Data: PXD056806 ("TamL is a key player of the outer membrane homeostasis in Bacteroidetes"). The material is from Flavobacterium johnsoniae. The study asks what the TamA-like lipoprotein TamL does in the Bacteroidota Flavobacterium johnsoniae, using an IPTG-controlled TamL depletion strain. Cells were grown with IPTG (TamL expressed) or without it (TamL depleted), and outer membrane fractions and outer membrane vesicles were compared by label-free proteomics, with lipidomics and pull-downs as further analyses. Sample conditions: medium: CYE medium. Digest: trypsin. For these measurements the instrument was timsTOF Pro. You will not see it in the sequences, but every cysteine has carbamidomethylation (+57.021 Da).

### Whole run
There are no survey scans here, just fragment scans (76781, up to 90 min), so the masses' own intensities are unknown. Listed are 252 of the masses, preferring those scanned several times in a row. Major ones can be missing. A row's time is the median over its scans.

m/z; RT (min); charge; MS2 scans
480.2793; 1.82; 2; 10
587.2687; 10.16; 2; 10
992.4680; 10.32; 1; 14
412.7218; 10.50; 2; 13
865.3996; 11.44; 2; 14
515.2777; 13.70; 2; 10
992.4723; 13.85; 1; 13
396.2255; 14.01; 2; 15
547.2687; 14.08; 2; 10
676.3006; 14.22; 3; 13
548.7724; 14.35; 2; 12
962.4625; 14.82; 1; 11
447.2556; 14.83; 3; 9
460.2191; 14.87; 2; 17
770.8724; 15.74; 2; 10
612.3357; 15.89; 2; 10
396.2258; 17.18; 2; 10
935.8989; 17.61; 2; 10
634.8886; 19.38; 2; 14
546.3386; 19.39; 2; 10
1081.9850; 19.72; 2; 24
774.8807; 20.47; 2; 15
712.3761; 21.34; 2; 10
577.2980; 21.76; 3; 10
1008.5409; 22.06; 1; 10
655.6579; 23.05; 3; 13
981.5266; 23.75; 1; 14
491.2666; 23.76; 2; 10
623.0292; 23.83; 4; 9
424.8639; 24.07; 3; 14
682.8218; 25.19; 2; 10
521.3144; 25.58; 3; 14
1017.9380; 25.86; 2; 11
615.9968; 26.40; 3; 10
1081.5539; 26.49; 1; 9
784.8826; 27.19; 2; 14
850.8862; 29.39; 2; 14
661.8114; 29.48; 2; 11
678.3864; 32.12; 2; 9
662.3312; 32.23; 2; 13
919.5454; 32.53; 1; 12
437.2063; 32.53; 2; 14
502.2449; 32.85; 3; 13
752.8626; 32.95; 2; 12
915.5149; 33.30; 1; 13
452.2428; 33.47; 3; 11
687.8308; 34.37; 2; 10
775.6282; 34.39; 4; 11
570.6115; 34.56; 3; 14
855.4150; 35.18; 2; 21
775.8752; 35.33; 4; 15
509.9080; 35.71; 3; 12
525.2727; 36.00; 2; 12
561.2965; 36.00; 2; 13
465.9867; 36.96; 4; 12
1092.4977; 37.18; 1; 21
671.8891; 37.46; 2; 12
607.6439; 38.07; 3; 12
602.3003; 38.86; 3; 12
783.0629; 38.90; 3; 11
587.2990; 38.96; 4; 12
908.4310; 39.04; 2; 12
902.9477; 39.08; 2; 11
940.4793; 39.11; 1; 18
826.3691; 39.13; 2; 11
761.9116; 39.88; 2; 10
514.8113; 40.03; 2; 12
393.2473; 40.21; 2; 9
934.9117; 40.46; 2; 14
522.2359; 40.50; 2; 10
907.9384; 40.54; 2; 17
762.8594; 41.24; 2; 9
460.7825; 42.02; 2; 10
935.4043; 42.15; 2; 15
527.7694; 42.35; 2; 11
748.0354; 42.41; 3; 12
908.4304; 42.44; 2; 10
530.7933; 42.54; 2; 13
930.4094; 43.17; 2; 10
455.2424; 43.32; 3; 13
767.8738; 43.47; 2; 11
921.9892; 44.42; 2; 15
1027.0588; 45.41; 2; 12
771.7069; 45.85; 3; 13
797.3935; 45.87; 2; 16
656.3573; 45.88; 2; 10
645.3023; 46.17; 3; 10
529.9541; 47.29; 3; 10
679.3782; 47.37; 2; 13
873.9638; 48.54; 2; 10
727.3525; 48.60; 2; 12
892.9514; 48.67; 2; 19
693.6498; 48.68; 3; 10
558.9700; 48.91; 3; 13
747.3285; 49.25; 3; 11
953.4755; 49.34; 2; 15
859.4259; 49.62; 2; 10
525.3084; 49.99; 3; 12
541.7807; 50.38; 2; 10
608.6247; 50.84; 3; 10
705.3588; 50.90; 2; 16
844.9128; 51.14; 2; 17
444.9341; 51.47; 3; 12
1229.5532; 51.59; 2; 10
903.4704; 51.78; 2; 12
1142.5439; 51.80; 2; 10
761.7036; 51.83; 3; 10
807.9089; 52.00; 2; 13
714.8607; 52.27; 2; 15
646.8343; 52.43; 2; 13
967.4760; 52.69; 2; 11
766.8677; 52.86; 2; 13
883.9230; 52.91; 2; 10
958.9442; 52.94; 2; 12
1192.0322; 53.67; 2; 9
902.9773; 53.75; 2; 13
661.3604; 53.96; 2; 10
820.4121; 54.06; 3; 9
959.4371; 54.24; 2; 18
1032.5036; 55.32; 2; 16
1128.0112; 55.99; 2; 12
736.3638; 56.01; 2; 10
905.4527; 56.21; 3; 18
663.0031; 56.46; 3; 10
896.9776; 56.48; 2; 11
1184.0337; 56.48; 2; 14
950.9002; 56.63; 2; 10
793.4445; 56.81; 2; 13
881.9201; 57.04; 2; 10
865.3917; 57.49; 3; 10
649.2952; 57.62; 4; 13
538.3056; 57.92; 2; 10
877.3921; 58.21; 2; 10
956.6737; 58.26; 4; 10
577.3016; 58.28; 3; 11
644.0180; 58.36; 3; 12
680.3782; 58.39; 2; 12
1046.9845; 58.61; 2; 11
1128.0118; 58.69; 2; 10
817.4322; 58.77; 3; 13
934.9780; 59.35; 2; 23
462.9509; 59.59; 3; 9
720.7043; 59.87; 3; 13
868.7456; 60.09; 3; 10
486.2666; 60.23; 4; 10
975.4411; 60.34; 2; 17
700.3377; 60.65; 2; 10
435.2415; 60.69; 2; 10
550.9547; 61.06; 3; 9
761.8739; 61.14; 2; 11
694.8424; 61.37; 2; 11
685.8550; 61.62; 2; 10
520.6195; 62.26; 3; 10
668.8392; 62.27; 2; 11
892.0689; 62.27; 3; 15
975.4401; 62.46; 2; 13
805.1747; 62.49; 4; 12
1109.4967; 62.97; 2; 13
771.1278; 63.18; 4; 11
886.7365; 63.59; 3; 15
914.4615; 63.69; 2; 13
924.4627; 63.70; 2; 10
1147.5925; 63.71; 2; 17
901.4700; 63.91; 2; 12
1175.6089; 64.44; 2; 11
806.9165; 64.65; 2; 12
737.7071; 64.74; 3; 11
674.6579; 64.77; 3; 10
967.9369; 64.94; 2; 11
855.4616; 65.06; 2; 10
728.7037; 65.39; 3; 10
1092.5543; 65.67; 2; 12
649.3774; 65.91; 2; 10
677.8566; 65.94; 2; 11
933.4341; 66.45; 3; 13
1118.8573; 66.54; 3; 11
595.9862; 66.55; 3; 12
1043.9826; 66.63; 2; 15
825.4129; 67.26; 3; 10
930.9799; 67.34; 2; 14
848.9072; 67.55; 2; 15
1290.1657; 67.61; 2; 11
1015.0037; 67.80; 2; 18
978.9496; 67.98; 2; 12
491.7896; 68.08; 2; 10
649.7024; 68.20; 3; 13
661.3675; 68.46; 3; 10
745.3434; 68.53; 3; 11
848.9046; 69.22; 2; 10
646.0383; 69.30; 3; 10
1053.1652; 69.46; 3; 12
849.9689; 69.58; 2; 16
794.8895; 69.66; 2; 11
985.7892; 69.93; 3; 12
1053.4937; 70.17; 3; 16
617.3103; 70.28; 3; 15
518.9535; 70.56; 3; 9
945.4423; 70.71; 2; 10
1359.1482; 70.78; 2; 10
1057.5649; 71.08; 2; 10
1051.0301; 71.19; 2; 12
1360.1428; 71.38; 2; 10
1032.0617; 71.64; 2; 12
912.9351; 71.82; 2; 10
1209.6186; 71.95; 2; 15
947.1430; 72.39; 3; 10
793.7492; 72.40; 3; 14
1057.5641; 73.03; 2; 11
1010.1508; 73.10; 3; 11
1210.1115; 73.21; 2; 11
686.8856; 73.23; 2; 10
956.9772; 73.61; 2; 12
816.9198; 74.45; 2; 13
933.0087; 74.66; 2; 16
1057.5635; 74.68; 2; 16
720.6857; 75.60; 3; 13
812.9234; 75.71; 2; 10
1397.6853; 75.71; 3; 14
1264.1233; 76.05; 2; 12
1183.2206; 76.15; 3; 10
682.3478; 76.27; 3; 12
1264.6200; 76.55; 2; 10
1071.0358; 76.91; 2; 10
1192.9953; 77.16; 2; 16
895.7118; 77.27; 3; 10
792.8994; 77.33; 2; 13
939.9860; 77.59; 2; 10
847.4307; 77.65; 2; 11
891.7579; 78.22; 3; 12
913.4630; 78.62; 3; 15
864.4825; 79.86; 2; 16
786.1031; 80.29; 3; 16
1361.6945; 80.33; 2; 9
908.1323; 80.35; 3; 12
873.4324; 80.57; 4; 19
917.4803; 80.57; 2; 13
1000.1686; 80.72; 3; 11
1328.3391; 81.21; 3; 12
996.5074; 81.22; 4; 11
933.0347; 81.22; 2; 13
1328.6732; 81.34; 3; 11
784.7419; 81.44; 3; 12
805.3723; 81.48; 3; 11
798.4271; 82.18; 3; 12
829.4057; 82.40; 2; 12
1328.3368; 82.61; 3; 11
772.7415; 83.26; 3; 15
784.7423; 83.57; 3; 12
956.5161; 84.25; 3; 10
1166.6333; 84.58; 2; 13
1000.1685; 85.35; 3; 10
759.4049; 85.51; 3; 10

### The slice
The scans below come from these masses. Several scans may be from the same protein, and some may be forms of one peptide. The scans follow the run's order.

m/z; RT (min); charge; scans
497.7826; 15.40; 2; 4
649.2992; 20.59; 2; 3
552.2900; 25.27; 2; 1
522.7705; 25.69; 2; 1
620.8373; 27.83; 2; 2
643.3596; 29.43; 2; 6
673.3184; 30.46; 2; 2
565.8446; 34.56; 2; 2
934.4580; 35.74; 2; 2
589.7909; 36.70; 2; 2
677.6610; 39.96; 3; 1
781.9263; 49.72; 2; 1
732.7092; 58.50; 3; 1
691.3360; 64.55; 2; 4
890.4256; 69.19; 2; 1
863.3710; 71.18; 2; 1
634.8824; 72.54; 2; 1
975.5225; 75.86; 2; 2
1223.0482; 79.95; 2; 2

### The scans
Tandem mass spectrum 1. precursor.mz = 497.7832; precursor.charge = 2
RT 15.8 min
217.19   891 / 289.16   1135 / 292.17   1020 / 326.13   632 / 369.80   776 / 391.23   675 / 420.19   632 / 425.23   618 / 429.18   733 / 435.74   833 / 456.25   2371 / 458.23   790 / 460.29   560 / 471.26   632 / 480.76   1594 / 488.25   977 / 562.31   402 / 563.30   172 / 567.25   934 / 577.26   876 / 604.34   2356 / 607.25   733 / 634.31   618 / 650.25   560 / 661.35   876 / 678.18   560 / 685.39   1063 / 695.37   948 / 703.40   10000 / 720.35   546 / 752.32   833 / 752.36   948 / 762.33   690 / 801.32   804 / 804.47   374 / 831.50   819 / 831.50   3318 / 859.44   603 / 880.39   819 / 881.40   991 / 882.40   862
Fragment assignments: y5 at 604.34, y6 at 703.40, y7 at 831.50, b2 at 292.17, b3 at 391.23, b5 at 634.31, y6-H2O at 685.39, b4-NH3 at 488.25, int. VNEL at 456.25, int. KVNE at 471.26
Likeliest peptide: YKVNELTK
Match confidence: 99%
From: AAA ATPase (Fjoh_0999, A5FL82)

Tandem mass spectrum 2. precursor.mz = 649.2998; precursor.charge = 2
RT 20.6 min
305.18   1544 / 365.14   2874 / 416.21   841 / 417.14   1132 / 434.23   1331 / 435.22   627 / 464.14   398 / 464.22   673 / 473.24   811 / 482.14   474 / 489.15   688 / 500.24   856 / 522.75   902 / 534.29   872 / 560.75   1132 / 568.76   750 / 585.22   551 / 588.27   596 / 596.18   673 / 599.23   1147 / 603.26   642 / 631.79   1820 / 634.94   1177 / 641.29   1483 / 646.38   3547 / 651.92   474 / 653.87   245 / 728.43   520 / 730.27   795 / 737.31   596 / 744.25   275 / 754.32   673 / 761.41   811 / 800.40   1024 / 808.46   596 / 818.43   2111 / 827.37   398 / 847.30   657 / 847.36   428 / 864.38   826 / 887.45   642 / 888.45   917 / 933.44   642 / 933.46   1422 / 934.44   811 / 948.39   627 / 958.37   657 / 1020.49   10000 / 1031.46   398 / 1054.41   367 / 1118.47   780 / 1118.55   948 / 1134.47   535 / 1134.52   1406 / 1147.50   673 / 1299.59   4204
Fragment assignments: y3 at 305.18, y4 at 434.23, y6 at 646.38, y7 at 761.41, y8 at 818.43, y9 at 933.46, y10 at 1020.49, y11 at 1134.52, b3 at 365.14, b8 at 864.38, y4-H2O at 416.21, y8-H2O at 800.40, b8-NH3 at 847.36, b11-NH3 at 1134.47
Likeliest peptide: YNSN[+0.9840]GDLVETGK
Match confidence: 99%
From: MORN repeat protein (Fjoh_0610, A5FMC4)

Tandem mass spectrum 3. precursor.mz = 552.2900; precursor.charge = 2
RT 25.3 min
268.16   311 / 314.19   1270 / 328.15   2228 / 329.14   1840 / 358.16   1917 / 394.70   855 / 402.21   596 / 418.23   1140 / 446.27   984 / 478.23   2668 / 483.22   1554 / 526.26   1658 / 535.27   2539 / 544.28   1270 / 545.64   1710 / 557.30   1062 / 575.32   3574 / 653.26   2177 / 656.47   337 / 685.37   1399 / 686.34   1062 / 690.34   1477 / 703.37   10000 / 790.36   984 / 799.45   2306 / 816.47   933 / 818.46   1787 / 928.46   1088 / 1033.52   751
Fragment assignments: y4 at 446.27, y5 at 575.32, y6 at 703.37, y7 at 816.47, y5-H2O at 557.30, y6-H2O at 685.37, y6-NH3 at 686.34, y8-NH3 at 928.46
Likeliest peptide: ASELQEAVTR
Match confidence: 90%
From: Histidine kinase (SAMN05444388_104356, A0A1M5MYL3)

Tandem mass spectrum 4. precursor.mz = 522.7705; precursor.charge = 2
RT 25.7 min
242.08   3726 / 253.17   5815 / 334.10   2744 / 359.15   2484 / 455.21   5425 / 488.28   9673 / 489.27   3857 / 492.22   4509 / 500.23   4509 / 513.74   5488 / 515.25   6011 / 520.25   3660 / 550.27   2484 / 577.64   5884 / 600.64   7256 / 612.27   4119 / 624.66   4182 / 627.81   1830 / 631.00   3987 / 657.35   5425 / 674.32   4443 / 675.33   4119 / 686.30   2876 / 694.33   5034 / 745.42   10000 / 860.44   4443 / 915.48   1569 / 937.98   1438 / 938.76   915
Fragment assignments: y4 at 488.28, y7 at 745.42, y8 at 860.44
Likeliest peptide: SPDSGIIEAR
Match confidence: 80%
From: Transglutaminase-like superfamily protein (SAMN05444388_105216, A0A1M5P328), if the peptide is right

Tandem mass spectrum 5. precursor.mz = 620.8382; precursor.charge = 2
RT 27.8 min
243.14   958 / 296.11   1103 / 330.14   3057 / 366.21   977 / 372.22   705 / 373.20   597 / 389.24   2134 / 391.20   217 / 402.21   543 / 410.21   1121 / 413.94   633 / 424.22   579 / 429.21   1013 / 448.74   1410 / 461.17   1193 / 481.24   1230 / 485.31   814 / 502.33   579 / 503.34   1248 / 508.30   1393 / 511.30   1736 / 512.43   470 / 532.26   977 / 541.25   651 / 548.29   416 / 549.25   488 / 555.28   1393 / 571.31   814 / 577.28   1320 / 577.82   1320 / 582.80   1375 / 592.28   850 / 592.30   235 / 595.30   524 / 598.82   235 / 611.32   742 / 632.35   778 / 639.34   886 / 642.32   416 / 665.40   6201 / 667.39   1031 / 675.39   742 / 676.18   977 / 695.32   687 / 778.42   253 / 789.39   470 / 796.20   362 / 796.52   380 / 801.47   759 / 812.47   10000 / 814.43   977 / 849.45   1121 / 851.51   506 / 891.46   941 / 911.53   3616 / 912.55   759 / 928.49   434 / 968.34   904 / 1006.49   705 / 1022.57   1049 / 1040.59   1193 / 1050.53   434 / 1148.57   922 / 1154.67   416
Fragment assignments: y3 at 389.24, y4 at 502.33, y5 at 665.40, y6 at 812.47, y7 at 911.53, b3 at 330.14, b4 at 429.21, y3-NH3 at 372.22, y4-NH3 at 485.31, y8-NH3 at 1022.57, int. YLN at 391.20, int. FYL at 424.22
Likeliest peptide: SNQVFYLNKK
Match confidence: 99%
From: Transglutaminase-like superfamily protein (SAMN05444388_105216, A0A1M5P328)

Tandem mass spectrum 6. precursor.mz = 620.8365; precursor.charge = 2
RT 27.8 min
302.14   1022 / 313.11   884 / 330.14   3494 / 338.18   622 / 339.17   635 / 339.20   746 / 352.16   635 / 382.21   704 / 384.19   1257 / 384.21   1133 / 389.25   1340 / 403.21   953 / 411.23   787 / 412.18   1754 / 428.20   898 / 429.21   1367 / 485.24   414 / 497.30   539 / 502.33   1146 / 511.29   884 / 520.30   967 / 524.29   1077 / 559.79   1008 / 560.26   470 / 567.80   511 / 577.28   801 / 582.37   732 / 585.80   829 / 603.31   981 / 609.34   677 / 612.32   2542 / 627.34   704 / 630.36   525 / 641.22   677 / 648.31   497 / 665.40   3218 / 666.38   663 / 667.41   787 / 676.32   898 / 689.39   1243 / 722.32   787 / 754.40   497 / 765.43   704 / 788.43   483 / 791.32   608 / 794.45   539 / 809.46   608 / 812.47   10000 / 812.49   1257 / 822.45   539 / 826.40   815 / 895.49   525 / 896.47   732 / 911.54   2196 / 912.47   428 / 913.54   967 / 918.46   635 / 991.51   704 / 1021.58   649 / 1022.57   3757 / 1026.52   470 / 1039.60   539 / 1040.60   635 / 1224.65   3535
The same precursor as scan 5 and at about the same time. Shared peaks include scan 5's b3, b4, y3, y4, y5, y6 and y7.
Fragment assignments: y3 at 389.25, y4 at 502.33, y5 at 665.40, y6 at 812.47, y7 at 911.54, y8 at 1039.60, y8²⁺ at 520.30, b3 at 330.14, b4 at 429.21, y8-NH3 at 1022.57, b3-NH3 at 313.11, b4-NH3 at 412.18, b6-NH3 at 722.32, a3 at 302.14, p-NH3²⁺ at 612.32, y8 M+1 at 1040.60
Likeliest peptide: SNQVFYLNKK
Match confidence: 99%
From: Transglutaminase-like superfamily protein (SAMN05444388_105216, A0A1M5P328)

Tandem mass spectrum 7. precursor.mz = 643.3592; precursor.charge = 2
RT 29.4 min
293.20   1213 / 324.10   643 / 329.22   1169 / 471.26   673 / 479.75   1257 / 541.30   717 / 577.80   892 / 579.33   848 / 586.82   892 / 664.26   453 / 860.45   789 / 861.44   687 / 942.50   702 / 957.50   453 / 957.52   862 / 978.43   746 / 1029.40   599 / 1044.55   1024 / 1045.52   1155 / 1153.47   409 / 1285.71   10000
Fragment assignments: y8 at 860.45, y9 at 957.50, y10 at 1044.55, y11²⁺ at 586.82, b3 at 329.22, b5 at 541.30, y4-NH3 at 471.26, y11-H2O²⁺ at 577.80, p at 1285.71
Likeliest peptide: IKSPDSGIIEAR
Match confidence: 90%
From: Transglutaminase-like superfamily protein (SAMN05444388_105216, A0A1M5P328)

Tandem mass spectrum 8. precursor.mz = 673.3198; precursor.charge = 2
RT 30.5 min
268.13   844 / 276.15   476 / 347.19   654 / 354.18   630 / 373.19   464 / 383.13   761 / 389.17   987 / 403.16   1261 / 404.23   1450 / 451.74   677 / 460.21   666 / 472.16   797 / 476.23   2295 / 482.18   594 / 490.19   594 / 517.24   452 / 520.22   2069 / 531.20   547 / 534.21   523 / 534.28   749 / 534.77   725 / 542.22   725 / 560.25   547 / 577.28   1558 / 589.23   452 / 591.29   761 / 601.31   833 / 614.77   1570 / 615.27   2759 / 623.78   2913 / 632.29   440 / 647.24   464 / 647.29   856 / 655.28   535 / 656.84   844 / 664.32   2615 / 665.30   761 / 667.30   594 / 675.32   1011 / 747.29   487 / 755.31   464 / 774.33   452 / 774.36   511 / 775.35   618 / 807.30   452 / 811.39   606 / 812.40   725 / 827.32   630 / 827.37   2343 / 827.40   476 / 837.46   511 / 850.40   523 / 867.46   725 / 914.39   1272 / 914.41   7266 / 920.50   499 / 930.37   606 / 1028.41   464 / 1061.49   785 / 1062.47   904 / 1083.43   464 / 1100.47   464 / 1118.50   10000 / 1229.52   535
Fragment assignments: y2 at 276.15, y3 at 347.19, y4 at 476.23, y5 at 577.28, y6 at 664.32, y7 at 827.37, y8 at 914.41, y9 at 1061.49, y10 at 1118.50, y11²⁺ at 623.78, y5-NH3 at 560.25, y6-NH3 at 647.29, y11-NH3 at 1229.52, y11-H2O²⁺ at 614.77, y11-NH3²⁺ at 615.27, b3-NH3 at 268.13, b6-NH3 at 665.30
Likeliest peptide: VQGFSYSTEAEK
Match confidence: 99%
From: Transglutaminase-like superfamily protein (SAMN05444388_105216, A0A1M5P328)

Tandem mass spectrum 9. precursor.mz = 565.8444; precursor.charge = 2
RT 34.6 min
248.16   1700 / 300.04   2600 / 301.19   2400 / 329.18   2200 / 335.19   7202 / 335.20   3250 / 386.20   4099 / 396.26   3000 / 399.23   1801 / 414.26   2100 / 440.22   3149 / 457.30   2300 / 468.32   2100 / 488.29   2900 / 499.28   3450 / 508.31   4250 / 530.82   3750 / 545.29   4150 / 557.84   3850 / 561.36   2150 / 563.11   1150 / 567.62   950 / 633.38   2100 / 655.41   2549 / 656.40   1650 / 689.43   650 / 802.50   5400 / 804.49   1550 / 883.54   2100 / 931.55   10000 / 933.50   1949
Fragment assignments: y2 at 248.16, y3 at 335.19, y5 at 561.36, y7 at 689.43, y8 at 802.50, y9 at 931.55, b3 at 329.18, b5 at 499.28, b9 at 883.54, a3 at 301.19
Likeliest peptide: AKEIGAILSTK
Match confidence: 99%
From: L-threonine aldolase (SAMN05444388_105299, A0A1M7BE39)

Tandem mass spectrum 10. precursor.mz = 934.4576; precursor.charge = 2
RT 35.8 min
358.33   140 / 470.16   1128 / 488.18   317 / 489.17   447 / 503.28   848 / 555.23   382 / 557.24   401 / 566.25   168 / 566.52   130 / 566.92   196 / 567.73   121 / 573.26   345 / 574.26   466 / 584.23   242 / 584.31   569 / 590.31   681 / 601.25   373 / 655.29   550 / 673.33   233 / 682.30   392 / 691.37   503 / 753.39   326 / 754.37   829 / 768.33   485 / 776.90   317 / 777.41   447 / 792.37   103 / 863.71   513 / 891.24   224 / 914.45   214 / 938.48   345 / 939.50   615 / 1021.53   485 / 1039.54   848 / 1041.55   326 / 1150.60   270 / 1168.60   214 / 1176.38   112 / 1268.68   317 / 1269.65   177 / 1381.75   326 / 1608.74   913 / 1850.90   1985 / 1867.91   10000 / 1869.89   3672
Fragment assignments: y4 at 503.28, y5 at 590.31, y6 at 753.39, y8 at 938.48, y9 at 1039.54, y10 at 1168.60, y14²⁺ at 776.90, b5 at 488.18, b6 at 601.25, b15 at 1608.74, y9-H2O at 1021.53, y10-H2O at 1150.60, b5-H2O at 470.16, b6-NH3 at 584.23, a6 at 573.26, p at 1867.91, y14²⁺ M+1 at 777.41
Likeliest peptide: NSNGDLVETGKYSQDLK
Match confidence: 99%
From: MORN repeat protein (Fjoh_0610, A5FMC4)

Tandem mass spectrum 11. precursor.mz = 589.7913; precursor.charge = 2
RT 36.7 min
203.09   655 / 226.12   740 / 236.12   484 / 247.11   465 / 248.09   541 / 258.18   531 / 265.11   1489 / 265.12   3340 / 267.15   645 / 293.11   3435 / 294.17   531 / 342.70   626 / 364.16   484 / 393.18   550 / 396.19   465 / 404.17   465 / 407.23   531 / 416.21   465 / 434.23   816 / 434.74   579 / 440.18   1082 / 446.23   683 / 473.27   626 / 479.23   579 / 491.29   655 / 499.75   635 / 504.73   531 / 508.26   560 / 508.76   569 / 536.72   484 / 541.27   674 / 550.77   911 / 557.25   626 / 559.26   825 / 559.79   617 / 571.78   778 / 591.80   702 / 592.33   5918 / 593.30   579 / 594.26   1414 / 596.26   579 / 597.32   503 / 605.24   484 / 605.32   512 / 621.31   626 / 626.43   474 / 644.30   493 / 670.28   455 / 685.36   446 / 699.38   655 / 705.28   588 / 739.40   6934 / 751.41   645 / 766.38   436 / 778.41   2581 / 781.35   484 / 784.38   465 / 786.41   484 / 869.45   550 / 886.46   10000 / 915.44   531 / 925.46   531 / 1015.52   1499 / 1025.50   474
Fragment assignments: y4 at 491.29, y5 at 592.33, y6 at 739.40, y7 at 886.46, y8 at 1015.52, y8²⁺ at 508.26, b2 at 293.11, b3 at 440.18, y2-NH3 at 258.18, y4-H2O at 473.27, y7-NH3 at 869.45, y7-H2O²⁺ at 434.74, y8-NH3²⁺ at 499.75, a2 at 265.12, int. FFT at 396.19, int. TTDK at 446.23, y8²⁺ M+1 at 508.76
Likeliest peptide: YEFFTTDKK
Match confidence: 99%
From: MORN repeat protein (Fjoh_0610, A5FMC4)

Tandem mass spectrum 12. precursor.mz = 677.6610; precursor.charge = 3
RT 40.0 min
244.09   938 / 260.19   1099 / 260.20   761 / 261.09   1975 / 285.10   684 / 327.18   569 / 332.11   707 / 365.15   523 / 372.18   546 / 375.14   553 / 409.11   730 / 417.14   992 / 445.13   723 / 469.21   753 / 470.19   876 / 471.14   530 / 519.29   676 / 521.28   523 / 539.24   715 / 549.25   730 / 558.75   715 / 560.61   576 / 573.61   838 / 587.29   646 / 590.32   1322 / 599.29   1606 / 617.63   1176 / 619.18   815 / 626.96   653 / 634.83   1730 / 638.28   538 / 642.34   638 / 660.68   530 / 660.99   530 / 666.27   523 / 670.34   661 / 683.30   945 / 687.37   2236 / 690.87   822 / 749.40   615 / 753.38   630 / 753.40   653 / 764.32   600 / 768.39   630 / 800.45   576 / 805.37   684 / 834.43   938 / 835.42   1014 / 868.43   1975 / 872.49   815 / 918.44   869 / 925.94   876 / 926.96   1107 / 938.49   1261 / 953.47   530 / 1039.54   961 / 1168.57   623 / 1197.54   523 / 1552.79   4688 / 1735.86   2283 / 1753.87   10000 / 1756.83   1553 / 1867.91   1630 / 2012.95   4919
Relative to scan 10, the neutral mass is about 163.06 Da heavier. The peaks in common include scan 10's y5, y6, y8 and y9. Shifted by that mass: that scan's b6 to 764.32 (b7 here).
Fragment assignments: y2 at 260.20, y5 at 590.32, y6 at 753.38, y8 at 938.49, y9 at 1039.54, y10 at 1168.57, y12²⁺ at 690.87, y14 at 1552.79, y16 at 1753.87, y17 at 1867.91, b3 at 365.15, b7 at 764.32, y14-NH3²⁺ at 768.39, y16-H2O at 1735.86, y16-H2O²⁺ at 868.43, y17-NH3²⁺ at 925.94, b2-NH3 at 261.09, int. QD at 244.09
Likeliest peptide: YNSNGDLVETGKYSQDLK
Match confidence: 99%
From: MORN repeat protein (Fjoh_0610, A5FMC4)

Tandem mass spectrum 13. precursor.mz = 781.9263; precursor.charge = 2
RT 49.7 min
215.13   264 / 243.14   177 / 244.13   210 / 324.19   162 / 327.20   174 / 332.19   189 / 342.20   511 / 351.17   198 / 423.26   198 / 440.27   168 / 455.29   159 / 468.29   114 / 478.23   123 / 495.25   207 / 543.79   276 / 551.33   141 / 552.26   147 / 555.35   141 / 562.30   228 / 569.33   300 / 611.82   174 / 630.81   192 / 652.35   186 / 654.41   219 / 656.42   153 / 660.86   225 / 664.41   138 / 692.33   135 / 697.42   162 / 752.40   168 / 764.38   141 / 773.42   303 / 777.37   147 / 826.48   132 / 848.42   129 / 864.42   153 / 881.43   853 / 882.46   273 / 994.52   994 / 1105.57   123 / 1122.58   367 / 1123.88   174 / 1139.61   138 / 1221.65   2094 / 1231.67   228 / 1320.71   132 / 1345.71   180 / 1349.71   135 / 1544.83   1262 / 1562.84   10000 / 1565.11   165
Fragment assignments: y3 at 332.19, y4 at 495.25, y6 at 752.40, y7 at 881.43, y8 at 994.52, y9 at 1122.58, y10 at 1221.65, y11 at 1320.71, y11²⁺ at 660.86, b2 at 243.14, b3 at 342.20, b5 at 569.33, b10 at 1231.67, b11 at 1345.71, y4-NH3 at 478.23, y7-NH3 at 864.42, y9-NH3 at 1105.57, y11-NH3²⁺ at 652.35, b3-H2O at 324.19, b4-H2O at 423.26, b5-H2O at 551.33, b6-H2O at 664.41, p-NH3²⁺ at 773.42, p at 1562.84, int. VVQ at 327.20
Likeliest peptide: ELVVQIEKEYNAK
Match confidence: 99%
From: Nucleotidyl transferase (Fjoh_0347, A5FN42)

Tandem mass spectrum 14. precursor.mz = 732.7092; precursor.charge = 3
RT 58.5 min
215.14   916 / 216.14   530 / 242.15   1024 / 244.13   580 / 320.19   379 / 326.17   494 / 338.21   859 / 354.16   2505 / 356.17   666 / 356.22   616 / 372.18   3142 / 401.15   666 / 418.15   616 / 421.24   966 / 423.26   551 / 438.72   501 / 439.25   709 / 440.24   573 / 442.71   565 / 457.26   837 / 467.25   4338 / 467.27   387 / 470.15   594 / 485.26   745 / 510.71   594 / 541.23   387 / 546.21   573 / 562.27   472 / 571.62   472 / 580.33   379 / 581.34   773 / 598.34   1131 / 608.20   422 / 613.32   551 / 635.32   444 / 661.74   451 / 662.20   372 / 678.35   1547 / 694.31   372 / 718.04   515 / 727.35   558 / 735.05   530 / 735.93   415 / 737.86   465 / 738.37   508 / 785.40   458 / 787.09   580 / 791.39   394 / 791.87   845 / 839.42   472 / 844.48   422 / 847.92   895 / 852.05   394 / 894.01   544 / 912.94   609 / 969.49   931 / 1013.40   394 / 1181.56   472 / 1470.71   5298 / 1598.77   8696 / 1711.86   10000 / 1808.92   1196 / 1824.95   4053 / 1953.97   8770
Fragment assignments: y12²⁺ at 678.35, y13 at 1470.71, y14 at 1598.77, y15 at 1711.86, y16 at 1824.95, y17 at 1953.97, b3 at 372.18, b4 at 485.26, b5 at 598.34, y13-NH3²⁺ at 727.35, y14-NH3²⁺ at 791.39, y15-NH3²⁺ at 847.92, b3-H2O at 354.16, b4-H2O at 467.25, b5-H2O at 580.33, a2 at 215.14, int. DSNT at 418.15
Likeliest peptide: ELEIIQDSNTLNSYKEATK
Match confidence: 90%
From: MORN repeat protein (Fjoh_0610, A5FMC4)

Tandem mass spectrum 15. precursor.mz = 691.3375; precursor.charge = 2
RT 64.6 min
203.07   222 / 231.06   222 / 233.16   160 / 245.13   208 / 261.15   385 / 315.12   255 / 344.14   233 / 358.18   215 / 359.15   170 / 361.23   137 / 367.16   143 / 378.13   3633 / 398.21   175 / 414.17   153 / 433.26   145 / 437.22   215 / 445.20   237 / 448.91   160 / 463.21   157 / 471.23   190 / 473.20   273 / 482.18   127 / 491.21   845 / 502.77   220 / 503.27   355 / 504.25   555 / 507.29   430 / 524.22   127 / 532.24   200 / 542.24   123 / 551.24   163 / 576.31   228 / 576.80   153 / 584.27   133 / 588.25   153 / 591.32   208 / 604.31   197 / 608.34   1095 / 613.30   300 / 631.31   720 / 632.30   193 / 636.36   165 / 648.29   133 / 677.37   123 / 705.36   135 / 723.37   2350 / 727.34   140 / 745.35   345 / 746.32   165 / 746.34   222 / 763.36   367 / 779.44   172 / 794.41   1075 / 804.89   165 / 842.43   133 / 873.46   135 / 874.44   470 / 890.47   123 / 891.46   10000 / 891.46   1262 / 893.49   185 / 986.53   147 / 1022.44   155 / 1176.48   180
Fragment assignments: none made
Likeliest peptide: none found

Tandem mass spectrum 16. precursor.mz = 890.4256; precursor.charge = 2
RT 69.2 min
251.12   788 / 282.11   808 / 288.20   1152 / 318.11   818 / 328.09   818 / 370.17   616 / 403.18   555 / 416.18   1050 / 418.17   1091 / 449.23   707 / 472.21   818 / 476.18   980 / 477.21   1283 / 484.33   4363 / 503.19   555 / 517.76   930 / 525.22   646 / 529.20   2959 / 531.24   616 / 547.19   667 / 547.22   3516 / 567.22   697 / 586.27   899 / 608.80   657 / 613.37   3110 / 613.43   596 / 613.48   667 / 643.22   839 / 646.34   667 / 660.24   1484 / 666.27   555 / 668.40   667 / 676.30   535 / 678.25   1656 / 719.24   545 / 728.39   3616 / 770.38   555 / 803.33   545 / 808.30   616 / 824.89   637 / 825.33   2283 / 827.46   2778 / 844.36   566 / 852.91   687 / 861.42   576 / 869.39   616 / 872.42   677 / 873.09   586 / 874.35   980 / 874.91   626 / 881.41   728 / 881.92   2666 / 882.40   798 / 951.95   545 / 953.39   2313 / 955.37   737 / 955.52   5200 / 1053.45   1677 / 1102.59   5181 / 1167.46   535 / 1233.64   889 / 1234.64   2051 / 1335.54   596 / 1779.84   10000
Fragment assignments: y2 at 288.20, y4 at 484.33, y5 at 613.37, y6 at 728.39, y7 at 827.46, y8 at 955.52, y9 at 1102.59, y10 at 1233.64, y14²⁺ at 824.89, b4 at 418.17, b5 at 547.22, b6 at 678.25, b7 at 825.33, b8 at 953.39, b10 at 1167.46, y10-NH3²⁺ at 608.80, b5-H2O at 529.20, b6-H2O at 660.24, b7-NH3 at 808.30, p-H2O²⁺ at 881.41, p-NH3²⁺ at 881.92, p at 1779.84, int. ANTE at 416.18, int. QVDE at 472.21, int. NTEM at 476.18
Likeliest peptide: MANTEMFQVDEPVIR
Match confidence: 99%
From: AAA ATPase (Fjoh_0999, A5FL82)

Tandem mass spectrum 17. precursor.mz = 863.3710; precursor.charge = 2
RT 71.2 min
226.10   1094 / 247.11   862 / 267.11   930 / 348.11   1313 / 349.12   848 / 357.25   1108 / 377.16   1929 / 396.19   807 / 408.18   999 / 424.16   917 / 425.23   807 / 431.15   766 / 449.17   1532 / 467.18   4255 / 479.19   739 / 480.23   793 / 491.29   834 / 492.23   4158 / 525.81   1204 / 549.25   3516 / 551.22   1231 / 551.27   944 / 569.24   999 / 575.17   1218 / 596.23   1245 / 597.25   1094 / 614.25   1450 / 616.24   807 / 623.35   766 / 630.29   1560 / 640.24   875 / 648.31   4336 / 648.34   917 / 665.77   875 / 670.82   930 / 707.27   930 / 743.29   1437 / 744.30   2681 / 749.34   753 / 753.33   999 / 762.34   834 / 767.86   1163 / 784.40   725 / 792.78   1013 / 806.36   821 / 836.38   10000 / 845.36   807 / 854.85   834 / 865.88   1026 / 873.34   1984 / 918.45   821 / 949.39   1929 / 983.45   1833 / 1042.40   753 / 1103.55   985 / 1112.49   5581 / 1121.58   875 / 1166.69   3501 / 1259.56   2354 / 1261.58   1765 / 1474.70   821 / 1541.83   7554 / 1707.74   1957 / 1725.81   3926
Fragment assignments: y4 at 492.23, y5 at 549.25, y6 at 648.31, y8 at 836.38, y9 at 983.45, y10 at 1112.49, y11 at 1259.56, y11²⁺ at 630.29, y13²⁺ at 762.34, b4 at 467.18, b5 at 614.25, b6 at 743.29, y13-H2O²⁺ at 753.33, b3-H2O at 348.11, b4-H2O at 449.17, b5-H2O at 596.23, p-NH3²⁺ at 854.85
Likeliest peptide: DSYTFEFGMVGSEEK
Match confidence: 99%
From: Hypothetical lipoprotein (Fjoh_2481, A5FH03)

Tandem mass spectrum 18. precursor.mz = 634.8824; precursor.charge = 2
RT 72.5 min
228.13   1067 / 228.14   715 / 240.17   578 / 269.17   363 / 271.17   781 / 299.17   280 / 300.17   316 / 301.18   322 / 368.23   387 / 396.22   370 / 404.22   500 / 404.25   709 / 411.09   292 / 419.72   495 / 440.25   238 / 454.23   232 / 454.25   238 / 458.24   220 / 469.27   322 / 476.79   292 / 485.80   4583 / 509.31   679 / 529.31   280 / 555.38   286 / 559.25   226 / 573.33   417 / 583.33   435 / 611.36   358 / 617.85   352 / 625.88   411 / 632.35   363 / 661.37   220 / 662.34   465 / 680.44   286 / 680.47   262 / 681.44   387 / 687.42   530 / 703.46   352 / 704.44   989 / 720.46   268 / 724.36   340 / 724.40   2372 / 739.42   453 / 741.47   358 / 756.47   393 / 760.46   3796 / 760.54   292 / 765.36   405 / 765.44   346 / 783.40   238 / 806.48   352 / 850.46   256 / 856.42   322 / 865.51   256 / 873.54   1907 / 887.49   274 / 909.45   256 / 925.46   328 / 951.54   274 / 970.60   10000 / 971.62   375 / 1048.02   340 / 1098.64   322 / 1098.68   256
Fragment assignments: y4 at 404.25, y8 at 760.46, y9 at 873.54, y10 at 970.60, y10²⁺ at 485.80, y12 at 1098.64, b3 at 228.14, b4 at 299.17, b5 at 396.22, b6 at 509.31, b10 at 865.51, y10-H2O²⁺ at 476.79, a4 at 271.17, a5 at 368.23, p-H2O²⁺ at 625.88
Likeliest peptide: GLGAPIGSVLLGSK
Match confidence: 90%
From: L-threonine aldolase (SAMN05444388_105299, A0A1M7BE39)

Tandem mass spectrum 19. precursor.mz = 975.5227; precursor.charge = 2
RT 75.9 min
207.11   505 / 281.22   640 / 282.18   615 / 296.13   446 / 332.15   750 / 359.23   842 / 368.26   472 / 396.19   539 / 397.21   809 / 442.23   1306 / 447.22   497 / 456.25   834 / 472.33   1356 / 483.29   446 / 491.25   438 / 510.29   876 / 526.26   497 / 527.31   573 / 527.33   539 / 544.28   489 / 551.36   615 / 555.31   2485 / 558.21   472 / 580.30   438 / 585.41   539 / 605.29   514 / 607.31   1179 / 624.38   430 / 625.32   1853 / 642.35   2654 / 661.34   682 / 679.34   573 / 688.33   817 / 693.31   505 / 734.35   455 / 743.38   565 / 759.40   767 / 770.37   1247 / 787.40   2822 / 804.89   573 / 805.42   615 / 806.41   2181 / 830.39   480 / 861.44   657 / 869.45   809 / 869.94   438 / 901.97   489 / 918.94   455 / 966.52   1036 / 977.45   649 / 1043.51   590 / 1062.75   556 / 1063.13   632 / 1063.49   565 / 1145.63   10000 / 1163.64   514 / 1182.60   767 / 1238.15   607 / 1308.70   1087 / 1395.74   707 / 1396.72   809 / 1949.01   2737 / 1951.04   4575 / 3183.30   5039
Fragment assignments: y4 at 472.33, y5 at 585.41, y10 at 1145.63, y11 at 1308.70, y12 at 1395.74, y15²⁺ at 869.45, b4 at 442.23, b5 at 555.31, b6 at 642.35, b7 at 805.42, b6-NH3 at 625.32, b7-H2O at 787.40, p-H2O²⁺ at 966.52, int. LDNL at 456.25
Likeliest peptide: VLDNLSYPDANYILIAR
Match confidence: 90%
From: Nucleotidyl transferase (Fjoh_0347, A5FN42)

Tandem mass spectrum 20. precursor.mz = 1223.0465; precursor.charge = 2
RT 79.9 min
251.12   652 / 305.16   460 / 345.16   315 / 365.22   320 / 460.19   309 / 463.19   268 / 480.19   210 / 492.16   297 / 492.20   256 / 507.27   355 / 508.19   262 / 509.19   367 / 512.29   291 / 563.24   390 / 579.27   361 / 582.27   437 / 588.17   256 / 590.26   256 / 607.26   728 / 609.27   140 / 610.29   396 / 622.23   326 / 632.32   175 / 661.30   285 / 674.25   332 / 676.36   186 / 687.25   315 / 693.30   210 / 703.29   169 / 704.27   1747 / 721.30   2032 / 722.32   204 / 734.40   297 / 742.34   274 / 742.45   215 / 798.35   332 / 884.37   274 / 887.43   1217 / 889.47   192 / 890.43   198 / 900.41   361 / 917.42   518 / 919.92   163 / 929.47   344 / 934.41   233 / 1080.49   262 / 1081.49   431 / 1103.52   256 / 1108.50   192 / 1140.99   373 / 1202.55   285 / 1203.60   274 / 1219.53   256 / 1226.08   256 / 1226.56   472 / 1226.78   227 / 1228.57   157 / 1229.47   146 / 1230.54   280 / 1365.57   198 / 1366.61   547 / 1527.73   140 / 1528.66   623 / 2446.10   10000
Fragment assignments: y3 at 365.22, y4 at 512.29, y7 at 887.43, y12 at 1528.66, y15²⁺ at 919.92, b3 at 345.16, b4 at 460.19, b5 at 607.26, b6 at 721.30, b8 at 917.42, b9 at 1080.49, b6-H2O at 703.29, b6-NH3 at 704.27, a6 at 693.30
Likeliest peptide: MVNDFNPVYFDTDPDYFFAK
Match confidence: 99%
From: Transglutaminase-like superfamily protein (SAMN05444388_105216, A0A1M5P328)

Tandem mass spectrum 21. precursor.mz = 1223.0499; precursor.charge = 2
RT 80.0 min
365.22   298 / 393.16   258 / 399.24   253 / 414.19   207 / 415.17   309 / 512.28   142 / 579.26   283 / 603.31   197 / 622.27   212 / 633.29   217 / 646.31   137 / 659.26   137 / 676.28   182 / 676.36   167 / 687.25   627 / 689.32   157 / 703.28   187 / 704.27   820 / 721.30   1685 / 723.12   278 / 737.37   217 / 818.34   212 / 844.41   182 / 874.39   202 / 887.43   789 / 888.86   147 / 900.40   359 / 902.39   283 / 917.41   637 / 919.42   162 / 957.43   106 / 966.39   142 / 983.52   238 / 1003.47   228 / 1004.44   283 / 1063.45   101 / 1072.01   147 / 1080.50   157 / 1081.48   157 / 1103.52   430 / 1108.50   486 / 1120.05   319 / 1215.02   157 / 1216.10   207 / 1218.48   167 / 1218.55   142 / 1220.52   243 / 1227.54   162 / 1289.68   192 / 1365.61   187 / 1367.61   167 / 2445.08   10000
Same precursor as scan 20 and at about the same time. Shared peaks include scan 20's b6, b8, b9, y3, y4 and y7.
Fragment assignments: y3 at 365.22, y4 at 512.28, y7 at 887.43, y9 at 1103.52, y10 at 1218.55, y11 at 1365.61, b6 at 721.30, b7 at 818.34, b8 at 917.41, b9 at 1080.50, b10 at 1227.54, b6-H2O at 703.28, b6-NH3 at 704.27, b8-NH3 at 900.40, b9-NH3 at 1063.45, p at 2445.08
Likeliest peptide: MVNDFNPVYFDTDPDYFFAK
Match confidence: 90%
From: Transglutaminase-like superfamily protein (SAMN05444388_105216, A0A1M5P328)

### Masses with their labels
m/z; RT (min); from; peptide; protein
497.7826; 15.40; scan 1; YKVNELTK; AAA ATPase (A5FL82)
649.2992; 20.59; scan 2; YNSN[+0.9840]GDLVETGK; MORN repeat protein (A5FMC4)
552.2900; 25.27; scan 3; ASELQEAVTR; Histidine kinase (A0A1M5MYL3)
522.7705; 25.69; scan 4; SPDSGIIEAR (uncertain); Transglutaminase-like superfamily protein (A0A1M5P328), if the peptide is right
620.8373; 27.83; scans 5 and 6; SNQVFYLNKK; Transglutaminase-like superfamily protein (A0A1M5P328)
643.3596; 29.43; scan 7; IKSPDSGIIEAR; Transglutaminase-like superfamily protein (A0A1M5P328)
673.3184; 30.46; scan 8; VQGFSYSTEAEK; Transglutaminase-like superfamily protein (A0A1M5P328)
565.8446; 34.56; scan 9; AKEIGAILSTK; L-threonine aldolase (A0A1M7BE39)
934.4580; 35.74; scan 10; NSNGDLVETGKYSQDLK; MORN repeat protein (A5FMC4)
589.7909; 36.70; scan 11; YEFFTTDKK; MORN repeat protein (A5FMC4)
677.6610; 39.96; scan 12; YNSNGDLVETGKYSQDLK; MORN repeat protein (A5FMC4)
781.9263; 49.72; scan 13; ELVVQIEKEYNAK; Nucleotidyl transferase (A5FN42)
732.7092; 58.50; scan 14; ELEIIQDSNTLNSYKEATK; MORN repeat protein (A5FMC4)
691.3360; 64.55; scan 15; unknown; -
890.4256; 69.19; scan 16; MANTEMFQVDEPVIR; AAA ATPase (A5FL82)
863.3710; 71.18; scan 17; DSYTFEFGMVGSEEK; Hypothetical lipoprotein (A5FH03)
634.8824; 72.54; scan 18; GLGAPIGSVLLGSK; L-threonine aldolase (A0A1M7BE39)
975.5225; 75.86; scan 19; VLDNLSYPDANYILIAR; Nucleotidyl transferase (A5FN42)
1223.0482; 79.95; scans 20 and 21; MVNDFNPVYFDTDPDYFFAK; Transglutaminase-like superfamily protein (A0A1M5P328)

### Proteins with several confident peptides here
- Scans 1 and 16: 2 peptides of AAA ATPase (Fjoh_0999, A5FL82). These scans cover residues 353-360 and 636-650 of its 759 residues.
- Scans 2, 10, 11, 12 and 14: 5 peptides of MORN repeat protein (Fjoh_0610, A5FMC4). These scans cover residues 37-45, 129-146 and 197-215 of its 262 residues.
- Scans 5, 6, 7, 8, 20 and 21: 4 peptides of Transglutaminase-like superfamily protein (SAMN05444388_105216, A0A1M5P328). These scans cover residues 85-96, 190-209, 244-255 and 270-279 of its 326 residues. Scan 4 may belong here too.
- Scans 9 and 18: 2 peptides of L-threonine aldolase (SAMN05444388_105299, A0A1M7BE39). These scans cover residues 202-215 and 260-270 of its 339 residues.
- Scans 13 and 19: 2 peptides of Nucleotidyl transferase (Fjoh_0347, A5FN42). These scans cover residues 43-59 and 68-80 of its 245 residues.